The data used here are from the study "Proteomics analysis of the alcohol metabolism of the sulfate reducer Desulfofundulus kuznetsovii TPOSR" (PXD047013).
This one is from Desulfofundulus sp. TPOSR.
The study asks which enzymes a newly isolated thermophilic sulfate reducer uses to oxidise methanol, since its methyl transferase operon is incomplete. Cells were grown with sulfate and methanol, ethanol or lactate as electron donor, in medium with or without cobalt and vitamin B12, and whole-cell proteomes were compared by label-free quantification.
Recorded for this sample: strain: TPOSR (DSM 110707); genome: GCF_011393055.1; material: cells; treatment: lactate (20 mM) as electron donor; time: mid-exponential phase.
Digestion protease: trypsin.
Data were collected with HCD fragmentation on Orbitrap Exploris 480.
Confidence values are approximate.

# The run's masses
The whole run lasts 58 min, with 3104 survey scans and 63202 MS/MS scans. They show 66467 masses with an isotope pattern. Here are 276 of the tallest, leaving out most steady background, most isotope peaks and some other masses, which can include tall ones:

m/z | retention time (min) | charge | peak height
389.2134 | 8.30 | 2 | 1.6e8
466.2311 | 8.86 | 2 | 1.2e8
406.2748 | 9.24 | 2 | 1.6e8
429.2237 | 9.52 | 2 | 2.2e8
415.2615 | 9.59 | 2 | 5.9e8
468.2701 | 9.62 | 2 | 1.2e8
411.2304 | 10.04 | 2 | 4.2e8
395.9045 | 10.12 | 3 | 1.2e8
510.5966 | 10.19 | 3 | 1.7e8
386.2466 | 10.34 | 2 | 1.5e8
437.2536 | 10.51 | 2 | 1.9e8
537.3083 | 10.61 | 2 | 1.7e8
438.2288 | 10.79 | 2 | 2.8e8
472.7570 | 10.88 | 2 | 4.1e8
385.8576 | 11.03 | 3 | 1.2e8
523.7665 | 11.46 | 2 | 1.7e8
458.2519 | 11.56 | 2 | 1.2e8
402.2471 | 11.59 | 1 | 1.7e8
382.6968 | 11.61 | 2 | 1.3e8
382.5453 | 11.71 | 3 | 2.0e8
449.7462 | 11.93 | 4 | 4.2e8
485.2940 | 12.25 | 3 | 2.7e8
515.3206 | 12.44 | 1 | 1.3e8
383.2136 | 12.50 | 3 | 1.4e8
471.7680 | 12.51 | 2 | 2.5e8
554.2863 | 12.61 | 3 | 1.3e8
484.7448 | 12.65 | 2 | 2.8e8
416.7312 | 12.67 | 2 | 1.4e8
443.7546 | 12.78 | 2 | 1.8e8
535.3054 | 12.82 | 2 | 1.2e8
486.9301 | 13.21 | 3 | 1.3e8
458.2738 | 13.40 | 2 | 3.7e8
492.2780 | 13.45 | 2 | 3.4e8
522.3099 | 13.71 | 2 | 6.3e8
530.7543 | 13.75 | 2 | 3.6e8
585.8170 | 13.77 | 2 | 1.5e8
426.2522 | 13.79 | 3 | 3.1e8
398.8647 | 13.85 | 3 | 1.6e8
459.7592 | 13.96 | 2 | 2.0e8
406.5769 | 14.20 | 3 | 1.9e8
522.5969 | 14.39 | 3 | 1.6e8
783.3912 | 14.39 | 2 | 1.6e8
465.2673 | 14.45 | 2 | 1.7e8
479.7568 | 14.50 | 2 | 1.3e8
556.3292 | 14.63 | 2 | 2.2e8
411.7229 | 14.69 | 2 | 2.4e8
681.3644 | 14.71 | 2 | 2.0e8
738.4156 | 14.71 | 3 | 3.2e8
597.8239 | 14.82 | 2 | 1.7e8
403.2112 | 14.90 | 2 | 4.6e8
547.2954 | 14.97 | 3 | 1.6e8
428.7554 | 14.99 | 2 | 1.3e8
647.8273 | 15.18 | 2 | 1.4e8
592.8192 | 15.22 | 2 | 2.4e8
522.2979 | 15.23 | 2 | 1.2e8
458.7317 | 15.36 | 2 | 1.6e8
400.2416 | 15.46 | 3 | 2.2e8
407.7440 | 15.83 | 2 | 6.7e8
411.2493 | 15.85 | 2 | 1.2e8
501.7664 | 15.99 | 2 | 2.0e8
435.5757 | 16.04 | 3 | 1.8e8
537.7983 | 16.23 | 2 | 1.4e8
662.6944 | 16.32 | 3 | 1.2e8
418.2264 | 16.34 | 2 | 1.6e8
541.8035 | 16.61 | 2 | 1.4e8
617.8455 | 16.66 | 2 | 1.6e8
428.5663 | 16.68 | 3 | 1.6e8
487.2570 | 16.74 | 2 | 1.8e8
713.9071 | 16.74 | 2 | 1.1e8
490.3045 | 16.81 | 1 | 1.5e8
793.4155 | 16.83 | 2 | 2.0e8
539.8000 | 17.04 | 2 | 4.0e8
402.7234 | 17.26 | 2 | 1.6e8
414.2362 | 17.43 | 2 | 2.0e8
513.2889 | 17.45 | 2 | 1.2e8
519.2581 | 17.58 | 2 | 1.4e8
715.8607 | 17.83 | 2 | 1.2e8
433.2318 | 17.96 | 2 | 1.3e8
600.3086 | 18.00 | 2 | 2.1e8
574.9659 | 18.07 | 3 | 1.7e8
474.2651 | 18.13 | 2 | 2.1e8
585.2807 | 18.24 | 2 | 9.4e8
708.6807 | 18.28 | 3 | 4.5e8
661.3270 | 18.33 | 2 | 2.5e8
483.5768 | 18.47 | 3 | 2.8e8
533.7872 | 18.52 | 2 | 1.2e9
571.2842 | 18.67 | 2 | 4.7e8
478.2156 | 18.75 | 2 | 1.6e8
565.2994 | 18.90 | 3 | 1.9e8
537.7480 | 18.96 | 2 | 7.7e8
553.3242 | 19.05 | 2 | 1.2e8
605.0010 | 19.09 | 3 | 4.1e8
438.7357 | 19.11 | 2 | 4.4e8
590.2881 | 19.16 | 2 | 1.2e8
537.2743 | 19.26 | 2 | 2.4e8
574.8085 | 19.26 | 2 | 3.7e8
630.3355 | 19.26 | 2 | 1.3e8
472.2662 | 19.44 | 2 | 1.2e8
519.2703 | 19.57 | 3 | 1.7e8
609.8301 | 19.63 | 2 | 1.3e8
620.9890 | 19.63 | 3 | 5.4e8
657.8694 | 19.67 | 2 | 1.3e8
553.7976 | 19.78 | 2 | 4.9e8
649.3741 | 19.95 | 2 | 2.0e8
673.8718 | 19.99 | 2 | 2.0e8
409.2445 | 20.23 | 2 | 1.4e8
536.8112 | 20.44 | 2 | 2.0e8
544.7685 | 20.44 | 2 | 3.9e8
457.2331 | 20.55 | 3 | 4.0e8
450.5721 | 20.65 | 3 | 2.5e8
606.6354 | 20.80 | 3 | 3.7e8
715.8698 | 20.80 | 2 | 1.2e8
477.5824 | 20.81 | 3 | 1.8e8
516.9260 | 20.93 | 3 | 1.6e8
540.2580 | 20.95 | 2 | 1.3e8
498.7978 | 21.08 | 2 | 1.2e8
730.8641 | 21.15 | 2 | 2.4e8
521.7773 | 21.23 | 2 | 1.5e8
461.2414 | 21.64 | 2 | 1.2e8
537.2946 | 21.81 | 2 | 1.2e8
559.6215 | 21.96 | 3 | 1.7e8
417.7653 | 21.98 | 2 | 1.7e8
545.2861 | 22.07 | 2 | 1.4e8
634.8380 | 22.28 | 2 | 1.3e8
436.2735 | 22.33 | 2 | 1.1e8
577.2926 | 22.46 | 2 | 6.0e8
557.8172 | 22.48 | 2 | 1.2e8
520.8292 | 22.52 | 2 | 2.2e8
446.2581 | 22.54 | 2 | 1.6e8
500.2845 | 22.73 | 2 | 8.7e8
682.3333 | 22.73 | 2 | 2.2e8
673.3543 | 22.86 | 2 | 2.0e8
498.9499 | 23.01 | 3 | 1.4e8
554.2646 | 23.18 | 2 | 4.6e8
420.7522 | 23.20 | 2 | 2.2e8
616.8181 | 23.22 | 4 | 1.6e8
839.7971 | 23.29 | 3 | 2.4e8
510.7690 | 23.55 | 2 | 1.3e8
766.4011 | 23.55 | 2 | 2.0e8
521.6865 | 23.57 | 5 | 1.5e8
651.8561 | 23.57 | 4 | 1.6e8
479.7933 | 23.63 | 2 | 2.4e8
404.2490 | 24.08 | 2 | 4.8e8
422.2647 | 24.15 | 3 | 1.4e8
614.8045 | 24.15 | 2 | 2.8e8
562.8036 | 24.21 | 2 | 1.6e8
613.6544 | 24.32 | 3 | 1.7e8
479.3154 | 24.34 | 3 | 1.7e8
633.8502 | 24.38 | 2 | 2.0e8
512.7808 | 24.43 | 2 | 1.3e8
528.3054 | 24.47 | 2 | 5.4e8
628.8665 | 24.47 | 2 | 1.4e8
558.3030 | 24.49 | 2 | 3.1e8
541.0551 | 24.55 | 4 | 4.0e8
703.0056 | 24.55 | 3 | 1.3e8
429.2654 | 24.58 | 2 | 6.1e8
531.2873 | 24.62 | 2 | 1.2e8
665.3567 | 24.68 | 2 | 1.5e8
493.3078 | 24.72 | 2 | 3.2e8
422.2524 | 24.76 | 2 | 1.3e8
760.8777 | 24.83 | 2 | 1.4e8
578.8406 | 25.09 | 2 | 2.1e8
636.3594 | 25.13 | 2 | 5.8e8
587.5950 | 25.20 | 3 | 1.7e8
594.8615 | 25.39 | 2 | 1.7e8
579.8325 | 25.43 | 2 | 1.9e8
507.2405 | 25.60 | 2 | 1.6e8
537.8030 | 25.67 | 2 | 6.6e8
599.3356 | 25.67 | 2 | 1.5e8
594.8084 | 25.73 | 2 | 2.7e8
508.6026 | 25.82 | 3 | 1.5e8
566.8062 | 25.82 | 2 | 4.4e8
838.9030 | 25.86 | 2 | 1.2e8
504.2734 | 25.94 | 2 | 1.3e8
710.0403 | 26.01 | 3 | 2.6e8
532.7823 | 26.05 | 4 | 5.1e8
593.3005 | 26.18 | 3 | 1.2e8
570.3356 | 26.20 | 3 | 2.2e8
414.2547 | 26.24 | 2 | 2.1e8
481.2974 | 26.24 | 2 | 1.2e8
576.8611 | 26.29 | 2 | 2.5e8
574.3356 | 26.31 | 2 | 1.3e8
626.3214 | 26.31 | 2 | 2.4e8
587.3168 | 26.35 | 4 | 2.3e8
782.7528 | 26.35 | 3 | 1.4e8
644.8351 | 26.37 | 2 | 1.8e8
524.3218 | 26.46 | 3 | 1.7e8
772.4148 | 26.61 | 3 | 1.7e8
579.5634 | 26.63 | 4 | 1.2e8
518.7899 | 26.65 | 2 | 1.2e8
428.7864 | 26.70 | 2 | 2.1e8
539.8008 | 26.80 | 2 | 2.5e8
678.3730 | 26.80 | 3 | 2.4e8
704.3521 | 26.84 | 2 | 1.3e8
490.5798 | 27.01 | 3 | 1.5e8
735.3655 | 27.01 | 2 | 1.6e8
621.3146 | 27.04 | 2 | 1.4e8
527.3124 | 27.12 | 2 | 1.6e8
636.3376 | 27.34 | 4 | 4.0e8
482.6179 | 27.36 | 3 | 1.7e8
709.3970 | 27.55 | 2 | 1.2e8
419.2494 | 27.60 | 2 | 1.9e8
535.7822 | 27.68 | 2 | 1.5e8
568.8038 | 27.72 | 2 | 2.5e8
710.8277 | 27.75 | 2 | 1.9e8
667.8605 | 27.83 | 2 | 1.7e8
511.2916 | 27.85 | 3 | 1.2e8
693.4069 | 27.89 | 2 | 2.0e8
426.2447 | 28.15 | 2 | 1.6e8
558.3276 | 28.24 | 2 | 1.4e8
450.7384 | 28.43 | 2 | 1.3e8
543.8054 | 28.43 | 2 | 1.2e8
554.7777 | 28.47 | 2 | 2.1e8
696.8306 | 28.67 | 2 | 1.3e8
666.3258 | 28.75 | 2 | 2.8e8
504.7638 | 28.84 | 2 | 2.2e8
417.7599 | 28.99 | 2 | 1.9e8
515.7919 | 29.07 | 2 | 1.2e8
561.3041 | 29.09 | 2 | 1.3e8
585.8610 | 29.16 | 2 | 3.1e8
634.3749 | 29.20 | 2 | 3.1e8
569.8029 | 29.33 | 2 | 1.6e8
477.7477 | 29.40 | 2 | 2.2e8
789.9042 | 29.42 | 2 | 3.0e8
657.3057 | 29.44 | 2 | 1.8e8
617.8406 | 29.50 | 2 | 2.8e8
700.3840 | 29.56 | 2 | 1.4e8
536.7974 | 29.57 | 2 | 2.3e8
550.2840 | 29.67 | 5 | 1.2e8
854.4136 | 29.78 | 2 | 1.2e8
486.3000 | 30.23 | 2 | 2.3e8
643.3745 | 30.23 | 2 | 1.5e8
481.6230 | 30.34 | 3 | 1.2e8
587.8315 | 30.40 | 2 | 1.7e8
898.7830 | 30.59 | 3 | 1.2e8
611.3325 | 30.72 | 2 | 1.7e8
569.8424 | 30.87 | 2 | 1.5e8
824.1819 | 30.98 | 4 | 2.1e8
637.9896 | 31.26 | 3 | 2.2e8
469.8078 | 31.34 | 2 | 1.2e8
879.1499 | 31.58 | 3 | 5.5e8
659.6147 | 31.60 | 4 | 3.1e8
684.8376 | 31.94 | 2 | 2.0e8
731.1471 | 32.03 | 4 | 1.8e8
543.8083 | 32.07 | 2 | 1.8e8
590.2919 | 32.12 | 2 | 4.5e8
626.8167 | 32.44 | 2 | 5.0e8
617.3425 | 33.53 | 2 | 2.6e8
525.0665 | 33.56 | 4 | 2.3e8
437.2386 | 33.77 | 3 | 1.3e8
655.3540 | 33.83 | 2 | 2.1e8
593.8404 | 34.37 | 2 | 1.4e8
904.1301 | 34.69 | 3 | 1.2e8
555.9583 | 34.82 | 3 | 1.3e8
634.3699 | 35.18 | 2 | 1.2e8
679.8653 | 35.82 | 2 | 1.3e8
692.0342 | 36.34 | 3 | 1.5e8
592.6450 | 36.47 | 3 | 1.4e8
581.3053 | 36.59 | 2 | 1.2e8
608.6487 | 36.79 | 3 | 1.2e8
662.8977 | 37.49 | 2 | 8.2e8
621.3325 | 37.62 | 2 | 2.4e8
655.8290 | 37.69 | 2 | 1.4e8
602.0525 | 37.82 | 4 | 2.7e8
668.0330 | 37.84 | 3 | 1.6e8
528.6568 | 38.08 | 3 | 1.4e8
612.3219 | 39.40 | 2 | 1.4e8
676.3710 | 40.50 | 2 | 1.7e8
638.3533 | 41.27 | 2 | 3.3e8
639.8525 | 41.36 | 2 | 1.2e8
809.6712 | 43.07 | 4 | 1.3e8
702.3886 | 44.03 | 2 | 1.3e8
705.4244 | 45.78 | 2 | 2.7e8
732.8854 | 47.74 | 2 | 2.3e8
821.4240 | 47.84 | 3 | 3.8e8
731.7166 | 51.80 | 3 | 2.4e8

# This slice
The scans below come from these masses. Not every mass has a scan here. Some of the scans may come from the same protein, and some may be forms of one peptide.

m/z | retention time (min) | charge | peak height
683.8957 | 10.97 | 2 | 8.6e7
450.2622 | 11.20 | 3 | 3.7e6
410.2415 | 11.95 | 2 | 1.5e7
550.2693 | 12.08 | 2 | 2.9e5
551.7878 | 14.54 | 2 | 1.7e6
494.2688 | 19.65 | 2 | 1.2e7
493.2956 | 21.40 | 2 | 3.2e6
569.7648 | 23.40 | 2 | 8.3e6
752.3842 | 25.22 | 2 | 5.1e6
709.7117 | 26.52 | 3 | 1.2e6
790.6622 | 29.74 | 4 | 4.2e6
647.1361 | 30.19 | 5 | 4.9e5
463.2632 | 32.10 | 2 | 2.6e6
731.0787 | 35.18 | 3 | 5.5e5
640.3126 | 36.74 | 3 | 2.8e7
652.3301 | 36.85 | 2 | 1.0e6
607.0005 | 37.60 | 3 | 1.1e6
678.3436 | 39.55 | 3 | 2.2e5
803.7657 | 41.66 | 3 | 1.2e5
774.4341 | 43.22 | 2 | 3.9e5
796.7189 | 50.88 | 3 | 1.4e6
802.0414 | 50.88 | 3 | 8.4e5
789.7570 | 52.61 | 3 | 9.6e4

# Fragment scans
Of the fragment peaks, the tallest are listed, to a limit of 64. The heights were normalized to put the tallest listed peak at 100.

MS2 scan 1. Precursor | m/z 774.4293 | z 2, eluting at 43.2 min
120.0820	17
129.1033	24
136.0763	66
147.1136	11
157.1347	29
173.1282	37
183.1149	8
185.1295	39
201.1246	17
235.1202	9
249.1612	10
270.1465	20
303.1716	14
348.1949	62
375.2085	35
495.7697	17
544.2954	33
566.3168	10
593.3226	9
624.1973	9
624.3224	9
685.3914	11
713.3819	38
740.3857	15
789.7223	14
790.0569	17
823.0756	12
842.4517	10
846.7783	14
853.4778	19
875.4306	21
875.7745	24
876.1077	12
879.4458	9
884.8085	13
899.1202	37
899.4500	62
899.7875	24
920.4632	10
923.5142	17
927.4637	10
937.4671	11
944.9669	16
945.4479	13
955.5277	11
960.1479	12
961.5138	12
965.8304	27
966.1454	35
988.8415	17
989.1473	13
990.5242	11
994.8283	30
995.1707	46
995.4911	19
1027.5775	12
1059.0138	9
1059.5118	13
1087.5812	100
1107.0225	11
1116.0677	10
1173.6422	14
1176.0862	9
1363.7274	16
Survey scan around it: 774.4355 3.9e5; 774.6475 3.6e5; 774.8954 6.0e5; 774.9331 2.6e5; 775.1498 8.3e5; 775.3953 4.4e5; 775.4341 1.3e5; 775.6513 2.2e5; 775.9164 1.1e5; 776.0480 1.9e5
Likeliest peptide: AIYLPHLFAFPMK
Confidence: 99%
Matched peaks:
- y1, 147.1136
- y3, 375.2085
- y5, 593.3226
- y6, 740.3857
- y7, 853.4778
- y8, 990.5242
- y8 2+, 495.7697
- y9, 1087.5812
- y9 2+, 544.2954
- y11, 1363.7274
- b2, 185.1295
- b3, 348.1949
- b8, 955.5277
- b10, 1173.6422
- y1-H2O, 129.1033
- a2, 157.1347
- PHLFAF internal, 713.3819
- immonium F, 120.0820
- immonium Y, 136.0763

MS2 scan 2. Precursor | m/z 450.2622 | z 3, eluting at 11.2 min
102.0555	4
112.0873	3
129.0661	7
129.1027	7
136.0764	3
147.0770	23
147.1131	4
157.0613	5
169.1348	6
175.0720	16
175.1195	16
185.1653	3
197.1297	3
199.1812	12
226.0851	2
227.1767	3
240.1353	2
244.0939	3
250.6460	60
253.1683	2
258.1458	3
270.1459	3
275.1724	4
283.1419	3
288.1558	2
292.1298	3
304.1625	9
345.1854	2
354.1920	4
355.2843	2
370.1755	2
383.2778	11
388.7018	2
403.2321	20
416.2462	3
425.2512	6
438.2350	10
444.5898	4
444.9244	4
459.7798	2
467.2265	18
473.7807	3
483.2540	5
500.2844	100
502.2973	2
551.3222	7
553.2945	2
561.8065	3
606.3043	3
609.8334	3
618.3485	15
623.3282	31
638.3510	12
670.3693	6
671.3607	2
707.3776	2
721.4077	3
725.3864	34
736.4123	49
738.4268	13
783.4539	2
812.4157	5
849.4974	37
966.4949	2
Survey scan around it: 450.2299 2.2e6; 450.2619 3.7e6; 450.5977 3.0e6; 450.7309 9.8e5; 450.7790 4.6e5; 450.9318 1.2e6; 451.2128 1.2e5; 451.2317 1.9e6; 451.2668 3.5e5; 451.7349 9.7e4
Likeliest peptide: ILRPSD[Dehydrated]GKPVER
Confidence: 45%
Competing matches: ILRPS[Dehydrated]DGKPVER 45%
Matched peaks for the first candidate:
- y1, 175.1195
- y2, 304.1625
- y3, 403.2321
- y4, 500.2844
- y4 2+, 250.6460
- y9, 966.4949
- y10 2+, 561.8065
- y11 2+, 618.3485
- b2, 227.1767
- b3, 383.2778
- b7, 721.4077
- b8, 849.4974
- b8 2+, 425.2512
- b9 2+, 473.7807
- y4-NH3, 483.2540
- y10-NH3 2+, 553.2945
- y11-NH3 2+, 609.8334
- b8-H2O 2+, 416.2462
- a2, 199.1812
- a3, 355.2843
- parent-NH3 3+, 444.5898
- PV-CO internal, 169.1348
- PV internal, 197.1297
- D[Dehydrated]GK internal, 283.1419
- SD[Dehydrated]GK internal, 370.1755
- PSD[Dehydrated]GK internal, 467.2265
- immonium E, 102.0555
- immonium R-NH3, 112.0873
- parent-NH3 3+ 13C, 444.9244

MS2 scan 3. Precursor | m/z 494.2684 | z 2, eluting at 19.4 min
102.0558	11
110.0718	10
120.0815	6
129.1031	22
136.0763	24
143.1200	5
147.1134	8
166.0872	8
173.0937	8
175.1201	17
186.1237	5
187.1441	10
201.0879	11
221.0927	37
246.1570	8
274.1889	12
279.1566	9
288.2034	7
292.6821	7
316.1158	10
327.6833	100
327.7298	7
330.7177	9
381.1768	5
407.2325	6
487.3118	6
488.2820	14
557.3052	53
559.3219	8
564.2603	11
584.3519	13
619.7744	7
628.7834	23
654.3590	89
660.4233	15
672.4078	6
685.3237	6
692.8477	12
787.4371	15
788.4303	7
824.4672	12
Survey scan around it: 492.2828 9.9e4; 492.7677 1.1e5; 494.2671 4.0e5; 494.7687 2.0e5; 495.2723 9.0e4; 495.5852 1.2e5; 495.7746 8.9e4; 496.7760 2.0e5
Likeliest peptide: YGLPPGEVR
Confidence: 99%
Matched peaks:
- y1, 175.1201
- y2, 274.1889
- y5, 557.3052
- y5 2+, 279.1566
- y6, 654.3590
- y6 2+, 327.6833
- y8, 824.4672
- b2, 221.0927
- PPGE internal, 381.1768
- immonium E, 102.0558
- immonium Y, 136.0763

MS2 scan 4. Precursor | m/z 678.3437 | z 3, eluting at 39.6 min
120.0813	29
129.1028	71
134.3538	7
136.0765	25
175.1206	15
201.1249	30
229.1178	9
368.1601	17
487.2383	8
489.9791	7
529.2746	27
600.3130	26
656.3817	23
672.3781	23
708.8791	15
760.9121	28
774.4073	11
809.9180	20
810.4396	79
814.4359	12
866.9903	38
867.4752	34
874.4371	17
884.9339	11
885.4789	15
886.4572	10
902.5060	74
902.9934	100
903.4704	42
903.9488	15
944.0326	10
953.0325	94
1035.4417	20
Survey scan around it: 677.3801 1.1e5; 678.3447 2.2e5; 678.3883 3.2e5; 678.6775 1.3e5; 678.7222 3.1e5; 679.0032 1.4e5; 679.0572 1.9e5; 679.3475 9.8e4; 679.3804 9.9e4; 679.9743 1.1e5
Likeliest peptide: DLGEAMPGLEIATIAPEQR with a sodium ion in place of a proton (+21.982 Da); the site is not settled
Confidence: 90%
Matched peaks:
- y1, 175.1206
- y4, 529.2746
- y5, 600.3130
- y7, 814.4359
- y8, 885.4789
- y13 2+, 708.8791
- y14 2+, 774.4073
- y15 2+, 809.9180
- y16 2+, 874.4371
- b2, 229.1178
- b10, 1035.4417
- y8-H2O, 867.4752
- a2, 201.1249

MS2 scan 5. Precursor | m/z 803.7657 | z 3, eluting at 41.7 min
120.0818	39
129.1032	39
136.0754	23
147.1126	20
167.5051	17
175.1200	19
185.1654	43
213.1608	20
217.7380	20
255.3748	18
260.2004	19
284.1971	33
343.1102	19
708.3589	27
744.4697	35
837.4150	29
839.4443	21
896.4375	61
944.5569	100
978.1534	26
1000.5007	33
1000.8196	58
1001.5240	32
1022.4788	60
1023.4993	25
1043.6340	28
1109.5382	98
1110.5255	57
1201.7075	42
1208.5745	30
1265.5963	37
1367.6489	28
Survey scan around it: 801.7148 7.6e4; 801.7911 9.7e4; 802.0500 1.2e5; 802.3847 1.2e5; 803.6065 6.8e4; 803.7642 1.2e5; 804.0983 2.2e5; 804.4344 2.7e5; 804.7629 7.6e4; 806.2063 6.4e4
Likeliest peptide: unknown

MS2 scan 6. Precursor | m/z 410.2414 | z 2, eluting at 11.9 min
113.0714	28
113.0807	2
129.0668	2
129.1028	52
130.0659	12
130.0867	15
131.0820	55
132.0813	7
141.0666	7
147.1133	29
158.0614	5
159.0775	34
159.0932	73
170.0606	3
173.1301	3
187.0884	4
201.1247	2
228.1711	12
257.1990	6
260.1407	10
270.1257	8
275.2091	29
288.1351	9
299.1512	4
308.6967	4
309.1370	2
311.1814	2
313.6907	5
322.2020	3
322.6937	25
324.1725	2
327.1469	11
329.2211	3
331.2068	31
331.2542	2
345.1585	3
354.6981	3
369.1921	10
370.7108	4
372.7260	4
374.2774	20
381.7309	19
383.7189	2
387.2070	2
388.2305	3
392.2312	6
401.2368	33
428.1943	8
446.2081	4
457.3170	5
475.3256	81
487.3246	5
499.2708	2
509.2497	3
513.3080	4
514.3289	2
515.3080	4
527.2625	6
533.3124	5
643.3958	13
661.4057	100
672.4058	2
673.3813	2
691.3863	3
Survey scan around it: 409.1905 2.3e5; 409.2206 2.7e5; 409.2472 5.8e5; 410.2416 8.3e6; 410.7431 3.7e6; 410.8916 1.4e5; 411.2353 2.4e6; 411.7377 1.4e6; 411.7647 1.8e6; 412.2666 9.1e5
Likeliest peptide: GTWTVKK
Confidence: 99%
Matched peaks:
- y1, 147.1133
- y2, 275.2091
- y3, 374.2774
- y4, 475.3256
- y5, 661.4057
- y5 2+, 331.2068
- y6 2+, 381.7309
- b2, 159.0775
- b3, 345.1585
- b4, 446.2081
- y1-H2O, 129.1028
- y1-NH3, 130.0867
- y2-H2O, 257.1990
- y4-H2O, 457.3170
- y5-H2O, 643.3958
- y5-H2O 2+, 322.2020
- y5-NH3 2+, 322.6937
- y6-H2O 2+, 372.7260
- b2-H2O, 141.0666
- b3-H2O, 327.1469
- b4-H2O, 428.1943
- b5-H2O, 527.2625
- a2, 131.0820
- parent-H2O 2+, 401.2368
- TV-CO internal, 173.1301
- TV internal, 201.1247
- VK internal, 228.1711
- TW-CO internal, 260.1407
- TW-H2O internal, 270.1257
- TW internal, 288.1351
- TVK internal, 329.2211
- WTV-H2O internal, 369.1921
- WTV internal, 387.2070
- immonium W, 159.0932

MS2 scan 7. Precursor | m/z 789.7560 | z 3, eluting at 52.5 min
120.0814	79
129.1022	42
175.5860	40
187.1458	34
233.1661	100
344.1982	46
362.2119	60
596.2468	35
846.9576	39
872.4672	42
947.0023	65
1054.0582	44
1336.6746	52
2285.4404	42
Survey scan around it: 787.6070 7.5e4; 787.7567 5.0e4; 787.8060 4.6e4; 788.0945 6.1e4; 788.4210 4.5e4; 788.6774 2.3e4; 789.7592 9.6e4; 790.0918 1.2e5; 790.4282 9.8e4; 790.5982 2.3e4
Likeliest peptide: FLTLAEVTGVSGQEGD[Methyl]FEVKVK
Confidence: 15%
Competing matches: FLTLAEVTGVSGQE[Methyl]GDFEVKVK 5%; FLTLAEVTGVSGQEGDFE[Methyl]VKVK 5%
Matched peaks for the first candidate:
- y12, 1336.6746
- y16 2+, 846.9576
- y18 2+, 947.0023
- y20 2+, 1054.0582
- b3, 362.2119
- y1-H2O, 129.1022
- b3-H2O, 344.1982
- a2, 233.1661
- immonium F, 120.0814

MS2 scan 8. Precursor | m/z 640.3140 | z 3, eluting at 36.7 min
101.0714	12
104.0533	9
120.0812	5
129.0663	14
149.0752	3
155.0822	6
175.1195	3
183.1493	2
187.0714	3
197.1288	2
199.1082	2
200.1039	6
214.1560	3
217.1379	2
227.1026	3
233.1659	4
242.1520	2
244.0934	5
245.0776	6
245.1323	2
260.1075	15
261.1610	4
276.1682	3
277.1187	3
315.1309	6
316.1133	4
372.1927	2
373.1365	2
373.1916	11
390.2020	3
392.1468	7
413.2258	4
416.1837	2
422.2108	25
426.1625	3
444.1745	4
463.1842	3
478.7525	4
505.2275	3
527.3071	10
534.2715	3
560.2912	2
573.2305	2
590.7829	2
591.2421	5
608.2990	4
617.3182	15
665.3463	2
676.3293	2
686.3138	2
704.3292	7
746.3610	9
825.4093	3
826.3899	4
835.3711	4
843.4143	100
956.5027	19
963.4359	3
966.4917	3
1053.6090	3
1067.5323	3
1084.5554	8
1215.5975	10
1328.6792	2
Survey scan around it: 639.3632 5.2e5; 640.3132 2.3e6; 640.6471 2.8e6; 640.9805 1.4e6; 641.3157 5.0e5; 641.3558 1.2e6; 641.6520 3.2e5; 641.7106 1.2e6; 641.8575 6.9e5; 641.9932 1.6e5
Likeliest peptide: no reliable match

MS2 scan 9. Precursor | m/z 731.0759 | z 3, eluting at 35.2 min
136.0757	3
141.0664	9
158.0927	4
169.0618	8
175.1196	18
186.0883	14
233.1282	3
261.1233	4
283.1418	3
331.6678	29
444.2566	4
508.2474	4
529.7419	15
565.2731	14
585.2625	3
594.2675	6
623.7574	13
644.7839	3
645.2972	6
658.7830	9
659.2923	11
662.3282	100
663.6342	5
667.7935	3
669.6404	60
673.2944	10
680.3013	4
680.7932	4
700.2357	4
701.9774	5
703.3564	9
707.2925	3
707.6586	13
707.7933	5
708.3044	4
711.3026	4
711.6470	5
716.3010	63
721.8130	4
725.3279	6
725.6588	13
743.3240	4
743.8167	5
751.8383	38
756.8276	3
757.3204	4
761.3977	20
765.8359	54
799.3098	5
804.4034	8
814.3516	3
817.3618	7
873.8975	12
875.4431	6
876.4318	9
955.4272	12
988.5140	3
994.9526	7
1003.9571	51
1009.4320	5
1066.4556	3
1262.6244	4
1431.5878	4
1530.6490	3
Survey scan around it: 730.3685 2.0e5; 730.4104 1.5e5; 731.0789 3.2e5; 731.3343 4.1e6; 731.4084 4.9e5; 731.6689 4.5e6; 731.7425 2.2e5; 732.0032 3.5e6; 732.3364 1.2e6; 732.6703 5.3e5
Likeliest peptide: LMKEKFDLVVLATGMAPATR
Confidence: 90%
Matched peaks:
- y1, 175.1196
- y4, 444.2566
- y7, 703.3564
- y8, 804.4034
- y9, 875.4431
- y1-NH3, 158.0927

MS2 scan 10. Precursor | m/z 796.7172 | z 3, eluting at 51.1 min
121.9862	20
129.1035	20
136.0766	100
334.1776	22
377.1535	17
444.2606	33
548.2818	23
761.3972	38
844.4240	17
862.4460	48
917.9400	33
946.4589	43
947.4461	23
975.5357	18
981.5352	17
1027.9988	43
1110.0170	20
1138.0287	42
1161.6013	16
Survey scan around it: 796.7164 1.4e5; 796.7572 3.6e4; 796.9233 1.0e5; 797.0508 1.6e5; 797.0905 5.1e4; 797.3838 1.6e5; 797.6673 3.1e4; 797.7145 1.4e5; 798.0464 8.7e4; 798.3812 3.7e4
Likeliest peptide: IGYYGFGQYENVITNVMLER with a sodium ion in place of a proton (+21.982 Da); the site is not settled
Confidence: 40%
Matched peaks:
- y4, 548.2818
- y6, 761.3972
- y7, 862.4460
- y8, 975.5357
- y14 2+, 844.4240
- y15 2+, 917.9400
- y16 2+, 946.4589
- y17 2+, 1027.9988
- y19 2+, 1138.0287
- b3, 334.1776
- immonium Y, 136.0766

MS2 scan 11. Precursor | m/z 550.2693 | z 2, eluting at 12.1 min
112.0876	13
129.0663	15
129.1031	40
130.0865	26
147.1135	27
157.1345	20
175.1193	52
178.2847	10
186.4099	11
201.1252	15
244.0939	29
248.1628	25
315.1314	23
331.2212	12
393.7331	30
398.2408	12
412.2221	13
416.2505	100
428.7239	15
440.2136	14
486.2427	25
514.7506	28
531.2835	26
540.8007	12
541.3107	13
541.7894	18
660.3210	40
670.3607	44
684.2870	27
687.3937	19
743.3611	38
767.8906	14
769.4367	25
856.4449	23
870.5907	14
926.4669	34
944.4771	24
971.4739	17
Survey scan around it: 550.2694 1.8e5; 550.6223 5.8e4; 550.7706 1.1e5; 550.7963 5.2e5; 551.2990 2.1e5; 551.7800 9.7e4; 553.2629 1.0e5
Likeliest peptide: AGDIT[Dehydrated]EDPATK
Confidence: 85%
Matched peaks:
- y1, 147.1135
- y2, 248.1628
- y4, 416.2505
- y5, 531.2835
- y6, 660.3210
- y7, 743.3611
- y8, 856.4449
- y8 2+, 428.7239
- y9, 971.4739
- y9 2+, 486.2427
- y10 2+, 514.7506
- b2, 129.0663
- b3, 244.0939
- b5, 440.2136
- b7, 684.2870
- y1-H2O, 129.1031
- y1-NH3, 130.0865
- y4-H2O, 398.2408
- a5, 412.2221

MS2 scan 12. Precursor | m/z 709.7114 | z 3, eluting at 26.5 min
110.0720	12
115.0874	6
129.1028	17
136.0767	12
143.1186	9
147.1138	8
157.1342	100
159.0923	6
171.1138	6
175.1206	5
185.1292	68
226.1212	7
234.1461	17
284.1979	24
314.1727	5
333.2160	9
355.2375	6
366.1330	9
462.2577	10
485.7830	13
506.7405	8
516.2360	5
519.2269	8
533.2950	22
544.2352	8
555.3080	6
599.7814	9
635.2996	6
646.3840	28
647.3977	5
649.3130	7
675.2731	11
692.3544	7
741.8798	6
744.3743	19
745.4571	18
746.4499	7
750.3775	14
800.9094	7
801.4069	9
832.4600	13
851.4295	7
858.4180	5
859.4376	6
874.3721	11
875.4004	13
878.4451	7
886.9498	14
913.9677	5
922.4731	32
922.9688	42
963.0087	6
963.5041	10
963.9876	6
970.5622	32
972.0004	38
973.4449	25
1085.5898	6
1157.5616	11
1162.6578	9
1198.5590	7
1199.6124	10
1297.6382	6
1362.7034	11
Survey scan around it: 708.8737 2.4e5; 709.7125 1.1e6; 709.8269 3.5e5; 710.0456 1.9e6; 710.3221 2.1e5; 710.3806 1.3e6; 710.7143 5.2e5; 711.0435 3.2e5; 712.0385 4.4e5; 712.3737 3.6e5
Likeliest peptide: AIVAATTHYNDPQVLAEVSK
Confidence: 99%
Matched peaks:
- y1, 147.1138
- y2, 234.1461
- y3, 333.2160
- y4, 462.2577
- y5, 533.2950
- y6, 646.3840
- y7, 745.4571
- y9, 970.5622
- y9 2+, 485.7830
- y10, 1085.5898
- y12, 1362.7034
- y13 2+, 750.3775
- y14 2+, 800.9094
- y15 2+, 851.4295
- y16 2+, 886.9498
- y17 2+, 922.4731
- y18 2+, 972.0004
- b2, 185.1292
- b3, 284.1979
- b4, 355.2375
- b11, 1157.5616
- y1-H2O, 129.1028
- y13-NH3 2+, 741.8798
- y16-NH3 2+, 878.4451
- y17-NH3 2+, 913.9677
- y18-H2O 2+, 963.0087
- y18-NH3 2+, 963.5041
- a2, 157.1342
- VA-CO internal, 143.1186
- VA internal, 171.1138
- PQ internal, 226.1212
- LAE internal, 314.1727
- immonium H, 110.0720
- immonium Y, 136.0767
- y14 2+ 13C, 801.4069
- y17 2+ 13C, 922.9688

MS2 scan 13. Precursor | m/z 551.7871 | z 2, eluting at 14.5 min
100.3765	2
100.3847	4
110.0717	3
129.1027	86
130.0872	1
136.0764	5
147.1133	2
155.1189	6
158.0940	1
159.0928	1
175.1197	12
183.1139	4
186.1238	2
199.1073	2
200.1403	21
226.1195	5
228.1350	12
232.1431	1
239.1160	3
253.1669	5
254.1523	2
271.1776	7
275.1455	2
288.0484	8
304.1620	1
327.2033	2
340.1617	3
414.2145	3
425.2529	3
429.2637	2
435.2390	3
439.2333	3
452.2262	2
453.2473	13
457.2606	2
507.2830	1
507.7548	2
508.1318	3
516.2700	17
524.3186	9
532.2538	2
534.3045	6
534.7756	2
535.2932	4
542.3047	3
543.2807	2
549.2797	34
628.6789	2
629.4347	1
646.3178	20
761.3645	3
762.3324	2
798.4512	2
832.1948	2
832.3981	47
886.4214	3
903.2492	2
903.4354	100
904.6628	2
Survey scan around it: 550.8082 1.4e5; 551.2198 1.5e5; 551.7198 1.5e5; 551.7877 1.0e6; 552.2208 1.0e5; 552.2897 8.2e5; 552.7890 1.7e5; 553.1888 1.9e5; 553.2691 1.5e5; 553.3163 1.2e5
Likeliest peptide: AKAWENVER
Confidence: 99%
Matched peaks:
- y1, 175.1197
- y2, 304.1620
- y5, 646.3178
- y6, 832.3981
- y7, 903.4354
- y7 2+, 452.2262
- y8 2+, 516.2700
- b2, 200.1403
- b3, 271.1776
- b4, 457.2606
- y1-NH3, 158.0940
- y8-NH3 2+, 507.7548
- b2-NH3, 183.1139
- b3-H2O, 253.1669
- b3-NH3, 254.1523
- a4, 429.2637
- immonium W, 159.0928

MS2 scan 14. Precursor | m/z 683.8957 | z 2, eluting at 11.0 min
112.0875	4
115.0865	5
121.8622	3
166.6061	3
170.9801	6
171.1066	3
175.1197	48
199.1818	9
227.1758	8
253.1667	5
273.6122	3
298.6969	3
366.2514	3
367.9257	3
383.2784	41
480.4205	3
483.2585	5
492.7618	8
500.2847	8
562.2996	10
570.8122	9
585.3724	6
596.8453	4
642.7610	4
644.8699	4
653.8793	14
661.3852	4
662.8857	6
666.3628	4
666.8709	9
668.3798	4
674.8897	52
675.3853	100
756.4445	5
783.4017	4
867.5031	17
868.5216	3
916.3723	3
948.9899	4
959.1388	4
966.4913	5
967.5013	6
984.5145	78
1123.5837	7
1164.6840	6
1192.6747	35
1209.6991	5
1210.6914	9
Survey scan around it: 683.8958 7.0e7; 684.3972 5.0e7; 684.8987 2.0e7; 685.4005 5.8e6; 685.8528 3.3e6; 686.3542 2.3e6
Likeliest peptide: ILRPSDGKPVER
Confidence: 90%
Matched peaks:
- y1, 175.1197
- y4, 500.2847
- y9, 984.5145
- y9 2+, 492.7618
- y10 2+, 570.8122
- b2, 227.1758
- b3, 383.2784
- b8, 867.5031
- b11, 1192.6747
- b11 2+, 596.8453
- y4-NH3, 483.2585
- y6-NH3, 668.3798
- y7-NH3, 783.4017
- y10-NH3, 1123.5837
- y10-NH3 2+, 562.2996
- b3-NH3, 366.2514
- a2, 199.1818
- a11, 1164.6840
- parent-H2O 2+, 674.8897
- parent-NH3 2+, 675.3853
- immonium R-NH3, 112.0875

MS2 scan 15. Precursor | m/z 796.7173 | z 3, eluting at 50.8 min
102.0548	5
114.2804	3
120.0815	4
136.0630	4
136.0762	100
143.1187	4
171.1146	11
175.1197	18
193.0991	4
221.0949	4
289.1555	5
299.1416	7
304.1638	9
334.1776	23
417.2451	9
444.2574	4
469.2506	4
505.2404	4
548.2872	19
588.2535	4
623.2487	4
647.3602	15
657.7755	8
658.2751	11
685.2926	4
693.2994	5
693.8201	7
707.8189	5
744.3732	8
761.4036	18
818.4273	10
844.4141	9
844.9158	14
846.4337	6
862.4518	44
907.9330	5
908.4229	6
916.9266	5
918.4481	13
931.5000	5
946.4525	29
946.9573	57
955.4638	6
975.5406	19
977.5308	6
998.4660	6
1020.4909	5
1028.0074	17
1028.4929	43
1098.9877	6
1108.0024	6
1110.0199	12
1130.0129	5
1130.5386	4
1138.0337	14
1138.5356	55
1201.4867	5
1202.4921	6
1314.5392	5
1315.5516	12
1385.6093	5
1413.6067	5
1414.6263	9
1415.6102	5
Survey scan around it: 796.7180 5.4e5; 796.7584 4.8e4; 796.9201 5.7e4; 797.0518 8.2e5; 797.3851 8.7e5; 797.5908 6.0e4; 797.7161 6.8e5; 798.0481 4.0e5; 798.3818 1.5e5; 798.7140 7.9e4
Likeliest peptide: IGYYGFGQYENVITNVMLER with a sodium ion in place of a proton (+21.982 Da) (unlocalised)
Confidence: 90%
Matched peaks:
- y1, 175.1197
- y2, 304.1638
- y3, 417.2451
- y4, 548.2872
- y5, 647.3602
- y6, 761.4036
- y7, 862.4518
- y8, 975.5406
- y14 2+, 844.4141
- y16 2+, 946.4525
- y17 2+, 1028.0074
- y19 2+, 1138.0337
- b2, 171.1146
- b3, 334.1776
- b11, 1314.5392
- b12, 1413.6067
- y6-NH3, 744.3732
- a2, 143.1187
- GY-CO internal, 193.0991
- GY internal, 221.0949
- immonium E, 102.0548
- immonium F, 120.0815
- immonium Y, 136.0762
- y14 2+ 13C, 844.9158
- y16 2+ 13C, 946.9573

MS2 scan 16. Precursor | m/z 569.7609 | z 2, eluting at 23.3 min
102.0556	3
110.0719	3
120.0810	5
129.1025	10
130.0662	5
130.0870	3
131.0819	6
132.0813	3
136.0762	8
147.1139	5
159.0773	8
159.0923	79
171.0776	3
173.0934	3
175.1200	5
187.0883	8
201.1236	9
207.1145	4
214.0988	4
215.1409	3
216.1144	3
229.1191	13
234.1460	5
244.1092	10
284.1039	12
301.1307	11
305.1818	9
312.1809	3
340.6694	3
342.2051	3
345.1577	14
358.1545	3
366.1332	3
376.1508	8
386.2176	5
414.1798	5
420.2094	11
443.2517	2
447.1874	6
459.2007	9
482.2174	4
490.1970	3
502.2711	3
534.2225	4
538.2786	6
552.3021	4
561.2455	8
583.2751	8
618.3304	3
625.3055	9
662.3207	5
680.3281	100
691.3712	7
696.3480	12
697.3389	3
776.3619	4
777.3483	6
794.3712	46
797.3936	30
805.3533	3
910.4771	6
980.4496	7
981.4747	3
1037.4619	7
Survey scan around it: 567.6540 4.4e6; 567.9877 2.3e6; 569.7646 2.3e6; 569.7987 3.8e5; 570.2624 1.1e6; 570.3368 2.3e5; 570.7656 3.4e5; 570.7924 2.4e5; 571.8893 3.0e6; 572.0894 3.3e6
Likeliest peptide: TGWNPYDASK
Confidence: 90%
Matched peaks:
- y1, 147.1139
- y2, 234.1460
- y3, 305.1818
- y4, 420.2094
- y5, 583.2751
- y6, 680.3281
- y6 2+, 340.6694
- y7, 794.3712
- y8, 980.4496
- b2, 159.0773
- b3, 345.1577
- b4, 459.2007
- y1-H2O, 129.1025
- y1-NH3, 130.0870
- y6-H2O, 662.3207
- y7-H2O, 776.3619
- y7-NH3, 777.3483
- y8-NH3 2+, 482.2174
- a2, 131.0819
- parent-NH3 2+, 561.2455
- GW-CO internal, 216.1144
- GW internal, 244.1092
- WN internal, 301.1307
- GWN internal, 358.1545
- PYD internal, 376.1508
- PYDA internal, 447.1874
- NPYD internal, 490.1970
- PYDAS internal, 534.2225
- immonium Y, 136.0762
- immonium W, 159.0923

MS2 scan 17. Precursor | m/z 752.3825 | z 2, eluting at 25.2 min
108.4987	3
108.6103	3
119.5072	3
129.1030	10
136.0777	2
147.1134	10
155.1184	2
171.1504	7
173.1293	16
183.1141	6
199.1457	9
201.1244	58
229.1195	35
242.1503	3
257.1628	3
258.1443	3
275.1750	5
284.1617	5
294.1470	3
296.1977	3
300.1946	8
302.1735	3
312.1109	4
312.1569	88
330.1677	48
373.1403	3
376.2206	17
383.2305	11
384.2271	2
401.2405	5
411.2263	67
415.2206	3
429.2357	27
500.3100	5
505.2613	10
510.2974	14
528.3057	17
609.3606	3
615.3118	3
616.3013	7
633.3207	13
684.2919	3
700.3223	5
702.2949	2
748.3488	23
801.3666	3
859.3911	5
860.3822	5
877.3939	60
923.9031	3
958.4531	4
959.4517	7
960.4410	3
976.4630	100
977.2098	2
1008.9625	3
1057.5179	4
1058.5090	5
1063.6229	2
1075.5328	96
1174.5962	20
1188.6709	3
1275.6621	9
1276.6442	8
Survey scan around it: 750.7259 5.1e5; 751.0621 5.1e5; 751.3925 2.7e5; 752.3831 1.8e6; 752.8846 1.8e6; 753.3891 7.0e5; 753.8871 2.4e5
Likeliest peptide: DLTVVVEDQETQK
Confidence: 99%
Matched peaks:
- y1, 147.1134
- y2, 275.1750
- y3, 376.2206
- y4, 505.2613
- y5, 633.3207
- y6, 748.3488
- y7, 877.3939
- y8, 976.4630
- y9, 1075.5328
- y10, 1174.5962
- b2, 229.1195
- b3, 330.1677
- b4, 429.2357
- b5, 528.3057
- y1-H2O, 129.1030
- y2-H2O, 257.1628
- y2-NH3, 258.1443
- y5-H2O, 615.3118
- y5-NH3, 616.3013
- y7-H2O, 859.3911
- y8-H2O, 958.4531
- y9-H2O, 1057.5179
- y9-NH3, 1058.5090
- b3-H2O, 312.1569
- b4-H2O, 411.2263
- b5-H2O, 510.2974
- b6-H2O, 609.3606
- a2, 201.1244
- a3, 302.1735
- a4, 401.2405
- a5, 500.3100
- VV-CO internal, 171.1504
- VV internal, 199.1457
- TVV internal, 300.1946
- EDQ internal, 373.1403

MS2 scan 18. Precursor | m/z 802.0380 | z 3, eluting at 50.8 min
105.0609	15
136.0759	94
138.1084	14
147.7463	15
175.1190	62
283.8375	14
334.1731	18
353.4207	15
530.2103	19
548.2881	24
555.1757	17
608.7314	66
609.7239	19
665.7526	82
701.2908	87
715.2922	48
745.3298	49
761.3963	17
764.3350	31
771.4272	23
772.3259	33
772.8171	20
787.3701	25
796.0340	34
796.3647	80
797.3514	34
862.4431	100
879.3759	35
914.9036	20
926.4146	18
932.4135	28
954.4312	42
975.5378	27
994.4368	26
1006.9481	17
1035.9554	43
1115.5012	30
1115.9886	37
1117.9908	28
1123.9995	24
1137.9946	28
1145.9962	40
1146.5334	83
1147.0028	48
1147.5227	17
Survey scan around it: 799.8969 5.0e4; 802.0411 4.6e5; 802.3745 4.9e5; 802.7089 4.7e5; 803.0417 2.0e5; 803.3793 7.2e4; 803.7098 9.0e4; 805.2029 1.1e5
Likeliest peptide: IGYYGFGQYENVITNVMLER with a calcium ion in place of two protons (+37.947 Da) (unlocalised)
Confidence: 40%
Matched peaks:
- y1, 175.1190
- y4, 548.2881
- y6, 761.3963
- y7, 862.4431
- y8, 975.5378
- y16 2+, 954.4312
- y17 2+, 1035.9554
- y18 3+, 745.3298
- y19 2+, 1145.9962
- y19 3+, 764.3350
- b3, 334.1731
- parent-H2O 3+, 796.0340
- parent-NH3 3+, 796.3647
- immonium Y, 136.0759

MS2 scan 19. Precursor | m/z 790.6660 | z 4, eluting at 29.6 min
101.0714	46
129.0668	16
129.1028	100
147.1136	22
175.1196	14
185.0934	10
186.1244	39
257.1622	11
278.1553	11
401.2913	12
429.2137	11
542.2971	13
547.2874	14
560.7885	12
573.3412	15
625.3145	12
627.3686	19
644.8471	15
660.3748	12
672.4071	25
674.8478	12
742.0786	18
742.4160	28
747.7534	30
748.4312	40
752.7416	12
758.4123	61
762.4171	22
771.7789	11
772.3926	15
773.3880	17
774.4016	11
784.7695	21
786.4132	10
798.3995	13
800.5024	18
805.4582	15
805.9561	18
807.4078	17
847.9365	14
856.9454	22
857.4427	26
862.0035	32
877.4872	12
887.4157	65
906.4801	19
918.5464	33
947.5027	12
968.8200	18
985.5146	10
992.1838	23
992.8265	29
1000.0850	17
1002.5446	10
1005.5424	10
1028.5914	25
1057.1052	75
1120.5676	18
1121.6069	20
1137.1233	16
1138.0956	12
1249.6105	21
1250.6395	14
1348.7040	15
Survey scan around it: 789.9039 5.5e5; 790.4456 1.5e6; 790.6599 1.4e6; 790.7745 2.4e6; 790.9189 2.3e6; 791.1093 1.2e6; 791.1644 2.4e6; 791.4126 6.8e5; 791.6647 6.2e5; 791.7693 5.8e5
Likeliest peptide: GKAGDITEDPATKDLTVVVEDQETQKLMK
Confidence: 90%
Matched peaks:
- y1, 147.1136
- y2, 278.1553
- y6, 748.4312
- y7, 877.4872
- y8, 1005.5424
- y9, 1120.5676
- y9 2+, 560.7885
- y10, 1249.6105
- y10 2+, 625.3145
- y11, 1348.7040
- y11 2+, 674.8478
- y17 2+, 1002.5446
- y20 2+, 1137.1233
- y20 3+, 758.4123
- y27 3+, 992.1838
- b2, 186.1244
- b3, 257.1622
- b5, 429.2137
- b6, 542.2971
- b8, 772.3926
- b9, 887.4157
- b16 2+, 807.4078
- b17 2+, 856.9454
- b18 2+, 906.4801
- y1-H2O, 129.1028
- y22-NH3 2+, 1250.6395
- b16-H2O 2+, 798.3995
- b17-H2O 2+, 847.9365
- b19-NH3 2+, 947.5027
- parent-NH3 4+, 786.4132
- AG internal, 129.0668
- immonium Q, 101.0714
- b17 2+ 13C, 857.4427

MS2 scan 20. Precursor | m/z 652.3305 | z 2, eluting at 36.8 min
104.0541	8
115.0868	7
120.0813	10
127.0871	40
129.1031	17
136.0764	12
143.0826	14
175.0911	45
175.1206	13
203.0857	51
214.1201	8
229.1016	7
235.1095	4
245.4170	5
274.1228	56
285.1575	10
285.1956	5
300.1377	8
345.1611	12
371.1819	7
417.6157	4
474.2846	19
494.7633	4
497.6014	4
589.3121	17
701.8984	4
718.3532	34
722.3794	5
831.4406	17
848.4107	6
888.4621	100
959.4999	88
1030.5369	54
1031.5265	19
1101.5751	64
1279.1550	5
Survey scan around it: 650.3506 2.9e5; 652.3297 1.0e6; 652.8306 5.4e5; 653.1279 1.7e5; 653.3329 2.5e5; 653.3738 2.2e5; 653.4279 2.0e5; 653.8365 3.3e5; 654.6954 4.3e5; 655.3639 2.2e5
Likeliest peptide: AMAAAGLED[Methyl]WVR
Confidence: 80%
Matched peaks:
- y1, 175.1206
- y4, 589.3121
- y5, 718.3532
- y6, 831.4406
- y7, 888.4621
- y8, 959.4999
- y9, 1030.5369
- y10, 1101.5751
- b2, 203.0857
- b3, 274.1228
- b4, 345.1611
- a2, 175.0911
- AA-CO internal, 115.0868
- AA internal, 143.0826
- AAA internal, 214.1201
- immonium M, 104.0541

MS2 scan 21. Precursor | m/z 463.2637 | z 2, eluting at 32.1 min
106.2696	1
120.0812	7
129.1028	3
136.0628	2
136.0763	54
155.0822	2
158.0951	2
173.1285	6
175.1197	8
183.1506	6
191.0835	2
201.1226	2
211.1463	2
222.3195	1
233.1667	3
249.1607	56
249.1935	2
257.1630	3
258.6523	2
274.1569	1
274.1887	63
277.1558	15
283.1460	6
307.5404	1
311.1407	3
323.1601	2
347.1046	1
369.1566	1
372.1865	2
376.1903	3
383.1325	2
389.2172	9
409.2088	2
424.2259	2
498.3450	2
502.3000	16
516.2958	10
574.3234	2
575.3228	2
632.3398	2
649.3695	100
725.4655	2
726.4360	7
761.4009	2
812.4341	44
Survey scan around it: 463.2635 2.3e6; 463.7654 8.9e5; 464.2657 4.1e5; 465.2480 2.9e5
Likeliest peptide: IYFIDVR
Confidence: 99%
Matched peaks:
- y1, 175.1197
- y2, 274.1887
- y3, 389.2172
- y4, 502.3000
- y5, 649.3695
- y6, 812.4341
- b2, 277.1558
- b3, 424.2259
- y1-NH3, 158.0951
- y2-NH3, 257.1630
- y3-NH3, 372.1865
- y5-NH3, 632.3398
- a2, 249.1607
- YF-CO internal, 283.1460
- YF internal, 311.1407
- FID internal, 376.1903
- immonium F, 120.0812
- immonium Y, 136.0763

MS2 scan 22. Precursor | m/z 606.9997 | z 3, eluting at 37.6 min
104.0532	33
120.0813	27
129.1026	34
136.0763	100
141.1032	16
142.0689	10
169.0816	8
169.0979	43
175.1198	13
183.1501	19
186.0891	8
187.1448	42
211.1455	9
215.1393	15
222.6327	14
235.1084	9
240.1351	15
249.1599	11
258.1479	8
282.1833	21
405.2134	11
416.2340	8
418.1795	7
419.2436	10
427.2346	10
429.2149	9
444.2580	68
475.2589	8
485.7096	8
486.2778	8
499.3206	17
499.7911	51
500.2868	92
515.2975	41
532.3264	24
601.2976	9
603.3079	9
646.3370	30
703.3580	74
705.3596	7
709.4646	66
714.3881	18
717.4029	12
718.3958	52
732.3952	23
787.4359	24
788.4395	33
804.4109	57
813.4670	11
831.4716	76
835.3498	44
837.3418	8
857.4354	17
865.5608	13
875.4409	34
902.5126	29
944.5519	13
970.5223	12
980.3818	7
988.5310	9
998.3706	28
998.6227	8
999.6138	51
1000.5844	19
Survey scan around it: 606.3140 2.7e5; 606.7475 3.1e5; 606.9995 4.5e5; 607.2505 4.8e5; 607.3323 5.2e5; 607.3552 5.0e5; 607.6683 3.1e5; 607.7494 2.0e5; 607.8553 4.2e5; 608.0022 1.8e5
Compared with scan 9, the neutral mass is about 372.23 Da lighter. Shared peaks include scan 9's y1, y4, y7, y8 and y9.
Likeliest peptide: EKFDLVVLATGMAPATR
Confidence: 99%
Matched peaks:
- y1, 175.1198
- y4, 444.2580
- y4 2+, 222.6327
- y5, 515.2975
- y6, 646.3370
- y7, 703.3580
- y8, 804.4109
- y9, 875.4409
- y10, 988.5310
- b2, 258.1479
- b3, 405.2134
- b6, 732.3952
- b7, 831.4716
- b7 2+, 416.2340
- b8, 944.5519
- y4-NH3, 427.2346
- y9-H2O, 857.4354
- y9-H2O 2+, 429.2149
- y10-H2O, 970.5223
- b2-H2O, 240.1351
- b6-H2O, 714.3881
- b9-NH3 2+, 499.7911
- AP-CO internal, 141.1032
- AP internal, 169.0979
- FDLV internal, 475.2589
- immonium M, 104.0532
- immonium F, 120.0813
Further peaks fit a co-eluting peptide: TLPAIADIPFR, 2+, precursor 607.35. Ions: b2 215.1393, y3 419.2436, y4 532.3264, y6 718.3958, y8 902.5126

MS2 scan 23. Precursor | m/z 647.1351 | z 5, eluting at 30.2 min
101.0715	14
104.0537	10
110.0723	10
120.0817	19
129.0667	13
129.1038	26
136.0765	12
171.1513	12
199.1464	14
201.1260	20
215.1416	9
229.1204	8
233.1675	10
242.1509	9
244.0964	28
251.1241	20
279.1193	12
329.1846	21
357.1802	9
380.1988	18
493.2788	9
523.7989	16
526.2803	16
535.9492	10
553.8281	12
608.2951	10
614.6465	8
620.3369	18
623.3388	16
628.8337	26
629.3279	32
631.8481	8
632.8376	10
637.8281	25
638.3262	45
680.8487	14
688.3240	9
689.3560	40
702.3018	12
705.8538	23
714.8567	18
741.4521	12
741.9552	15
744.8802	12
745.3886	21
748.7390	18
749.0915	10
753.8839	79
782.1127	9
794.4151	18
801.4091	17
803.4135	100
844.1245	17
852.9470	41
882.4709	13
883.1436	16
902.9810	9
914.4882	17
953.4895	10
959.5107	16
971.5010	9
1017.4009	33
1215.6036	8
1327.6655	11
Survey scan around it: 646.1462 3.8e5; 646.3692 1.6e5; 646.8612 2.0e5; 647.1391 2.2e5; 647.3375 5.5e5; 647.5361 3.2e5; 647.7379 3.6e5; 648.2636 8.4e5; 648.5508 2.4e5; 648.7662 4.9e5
Likeliest peptide: AGDITEDPATKDLTVVVEDQETQKLMKEK
Confidence: 90%
Matched peaks:
- y10 2+, 631.8481
- y11 2+, 689.3560
- y12 2+, 753.8839
- y13 2+, 803.4135
- y13 3+, 535.9492
- y14 2+, 852.9470
- y22 3+, 844.1245
- y23 3+, 882.4709
- b2, 129.0667
- b3, 244.0964
- b4, 357.1802
- b7, 702.3018
- b13, 1327.6655
- b14 2+, 714.8567
- y1-H2O, 129.1038
- y10-NH3 2+, 623.3388
- y11-NH3 2+, 680.8487
- y12-H2O 2+, 744.8802
- y13-H2O 2+, 794.4151
- b14-H2O 2+, 705.8538
- a2, 101.0715
- a4, 329.1846
- VV-CO internal, 171.1513
- VV internal, 199.1464
- TV internal, 201.1260
- IT internal, 215.1416
- DI internal, 229.1204
- immonium M, 104.0537
- y12-H2O 2+ 13C, 745.3886

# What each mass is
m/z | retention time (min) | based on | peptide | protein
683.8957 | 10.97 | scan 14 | ILRPSDGKPVER | Quinone-modifying oxidoreductase subunit QmoA (A0A1M6L541)
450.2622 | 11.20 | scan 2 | ILRPSD[Dehydrated]GKPVER (site uncertain) | Quinone-modifying oxidoreductase subunit QmoA (A0A1M6L541)
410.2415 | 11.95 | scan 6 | GTWTVKK | pdxS
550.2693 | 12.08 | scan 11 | AGDIT[Dehydrated]EDPATK | Quinone-modifying oxidoreductase subunit QmoA (A0A1M6L541)
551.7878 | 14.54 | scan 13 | AKAWENVER | pfkA
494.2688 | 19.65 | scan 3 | YGLPPGEVR | Pyridoxal phosphate homeostasis protein (A0A1M6CFQ8)
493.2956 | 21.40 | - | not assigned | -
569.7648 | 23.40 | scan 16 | TGWNPYDASK | Quinone-modifying oxidoreductase subunit QmoA (A0A1M6L541)
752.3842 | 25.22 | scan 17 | DLTVVVEDQETQK | Quinone-modifying oxidoreductase subunit QmoA (A0A1M6L541)
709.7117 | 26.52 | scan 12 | AIVAATTHYNDPQVLAEVSK | pdxS
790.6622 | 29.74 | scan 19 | GKAGDITEDPATKDLTVVVEDQETQKLMK | Quinone-modifying oxidoreductase subunit QmoA (A0A1M6L541)
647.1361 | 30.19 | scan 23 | AGDITEDPATKDLTVVVEDQETQKLMKEK | Quinone-modifying oxidoreductase subunit QmoA (A0A1M6L541)
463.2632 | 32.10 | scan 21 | IYFIDVR | Quinone-modifying oxidoreductase subunit QmoA (A0A1M6L541)
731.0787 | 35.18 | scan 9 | LMKEKFDLVVLATGMAPATR | Quinone-modifying oxidoreductase subunit QmoA (A0A1M6L541)
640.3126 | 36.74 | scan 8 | not assigned | -
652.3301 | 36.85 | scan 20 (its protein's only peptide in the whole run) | AMAAAGLED[Methyl]WVR (uncertain) | queC, if the peptide is right (rests on one peptide)
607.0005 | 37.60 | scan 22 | EKFDLVVLATGMAPATR | Quinone-modifying oxidoreductase subunit QmoA (A0A1M6L541)
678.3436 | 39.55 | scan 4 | DLGEAMPGLEIATIAPEQR and a sodium ion in place of a proton (+21.982 Da), position not fixed by the fragments | pdxS
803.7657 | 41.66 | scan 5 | not assigned | -
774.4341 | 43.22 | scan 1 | AIYLPHLFAFPMK | Quinone-modifying oxidoreductase subunit QmoA (A0A1M6L541)
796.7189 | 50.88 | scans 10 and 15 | IGYYGFGQYENVITNVMLER with a sodium ion in place of a proton (+21.982 Da) (unlocalised) | Quinone-modifying oxidoreductase subunit QmoA (A0A1M6L541)
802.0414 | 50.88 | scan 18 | IGYYGFGQYENVITNVMLER, carrying a calcium ion in place of two protons (+37.947 Da) at an undetermined site (only a guess) | Quinone-modifying oxidoreductase subunit QmoA (A0A1M6L541), if the peptide is right
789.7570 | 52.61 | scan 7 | FLTLAEVTGVSGQEGD[Methyl]FEVKVK (only a guess) | Quinone-modifying oxidoreductase subunit QmoA (A0A1M6L541), if the peptide is right

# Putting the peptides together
- Scans 1, 2, 9, 11, 14, 15, 16, 17, 19, 21, 22 and 23: 11 peptides of Quinone-modifying oxidoreductase subunit QmoA (SAMN02745219_03059, A0A1M6L541, Desulfofundulus thermosubterraneus). These scans cover residues 132-144, 187-216, 228-239, 283-289 and 312-357 of its 413 residues. Scans 7, 10 and 18 may belong here too.
- Scans 4, 6 and 12: 3 peptides of Pyridoxal 5'-phosphate synthase subunit PdxS (pdxS, A0A1M6LG50, Desulfofundulus thermosubterraneus). These scans cover residues 5-11 and 250-288 of its 294 residues.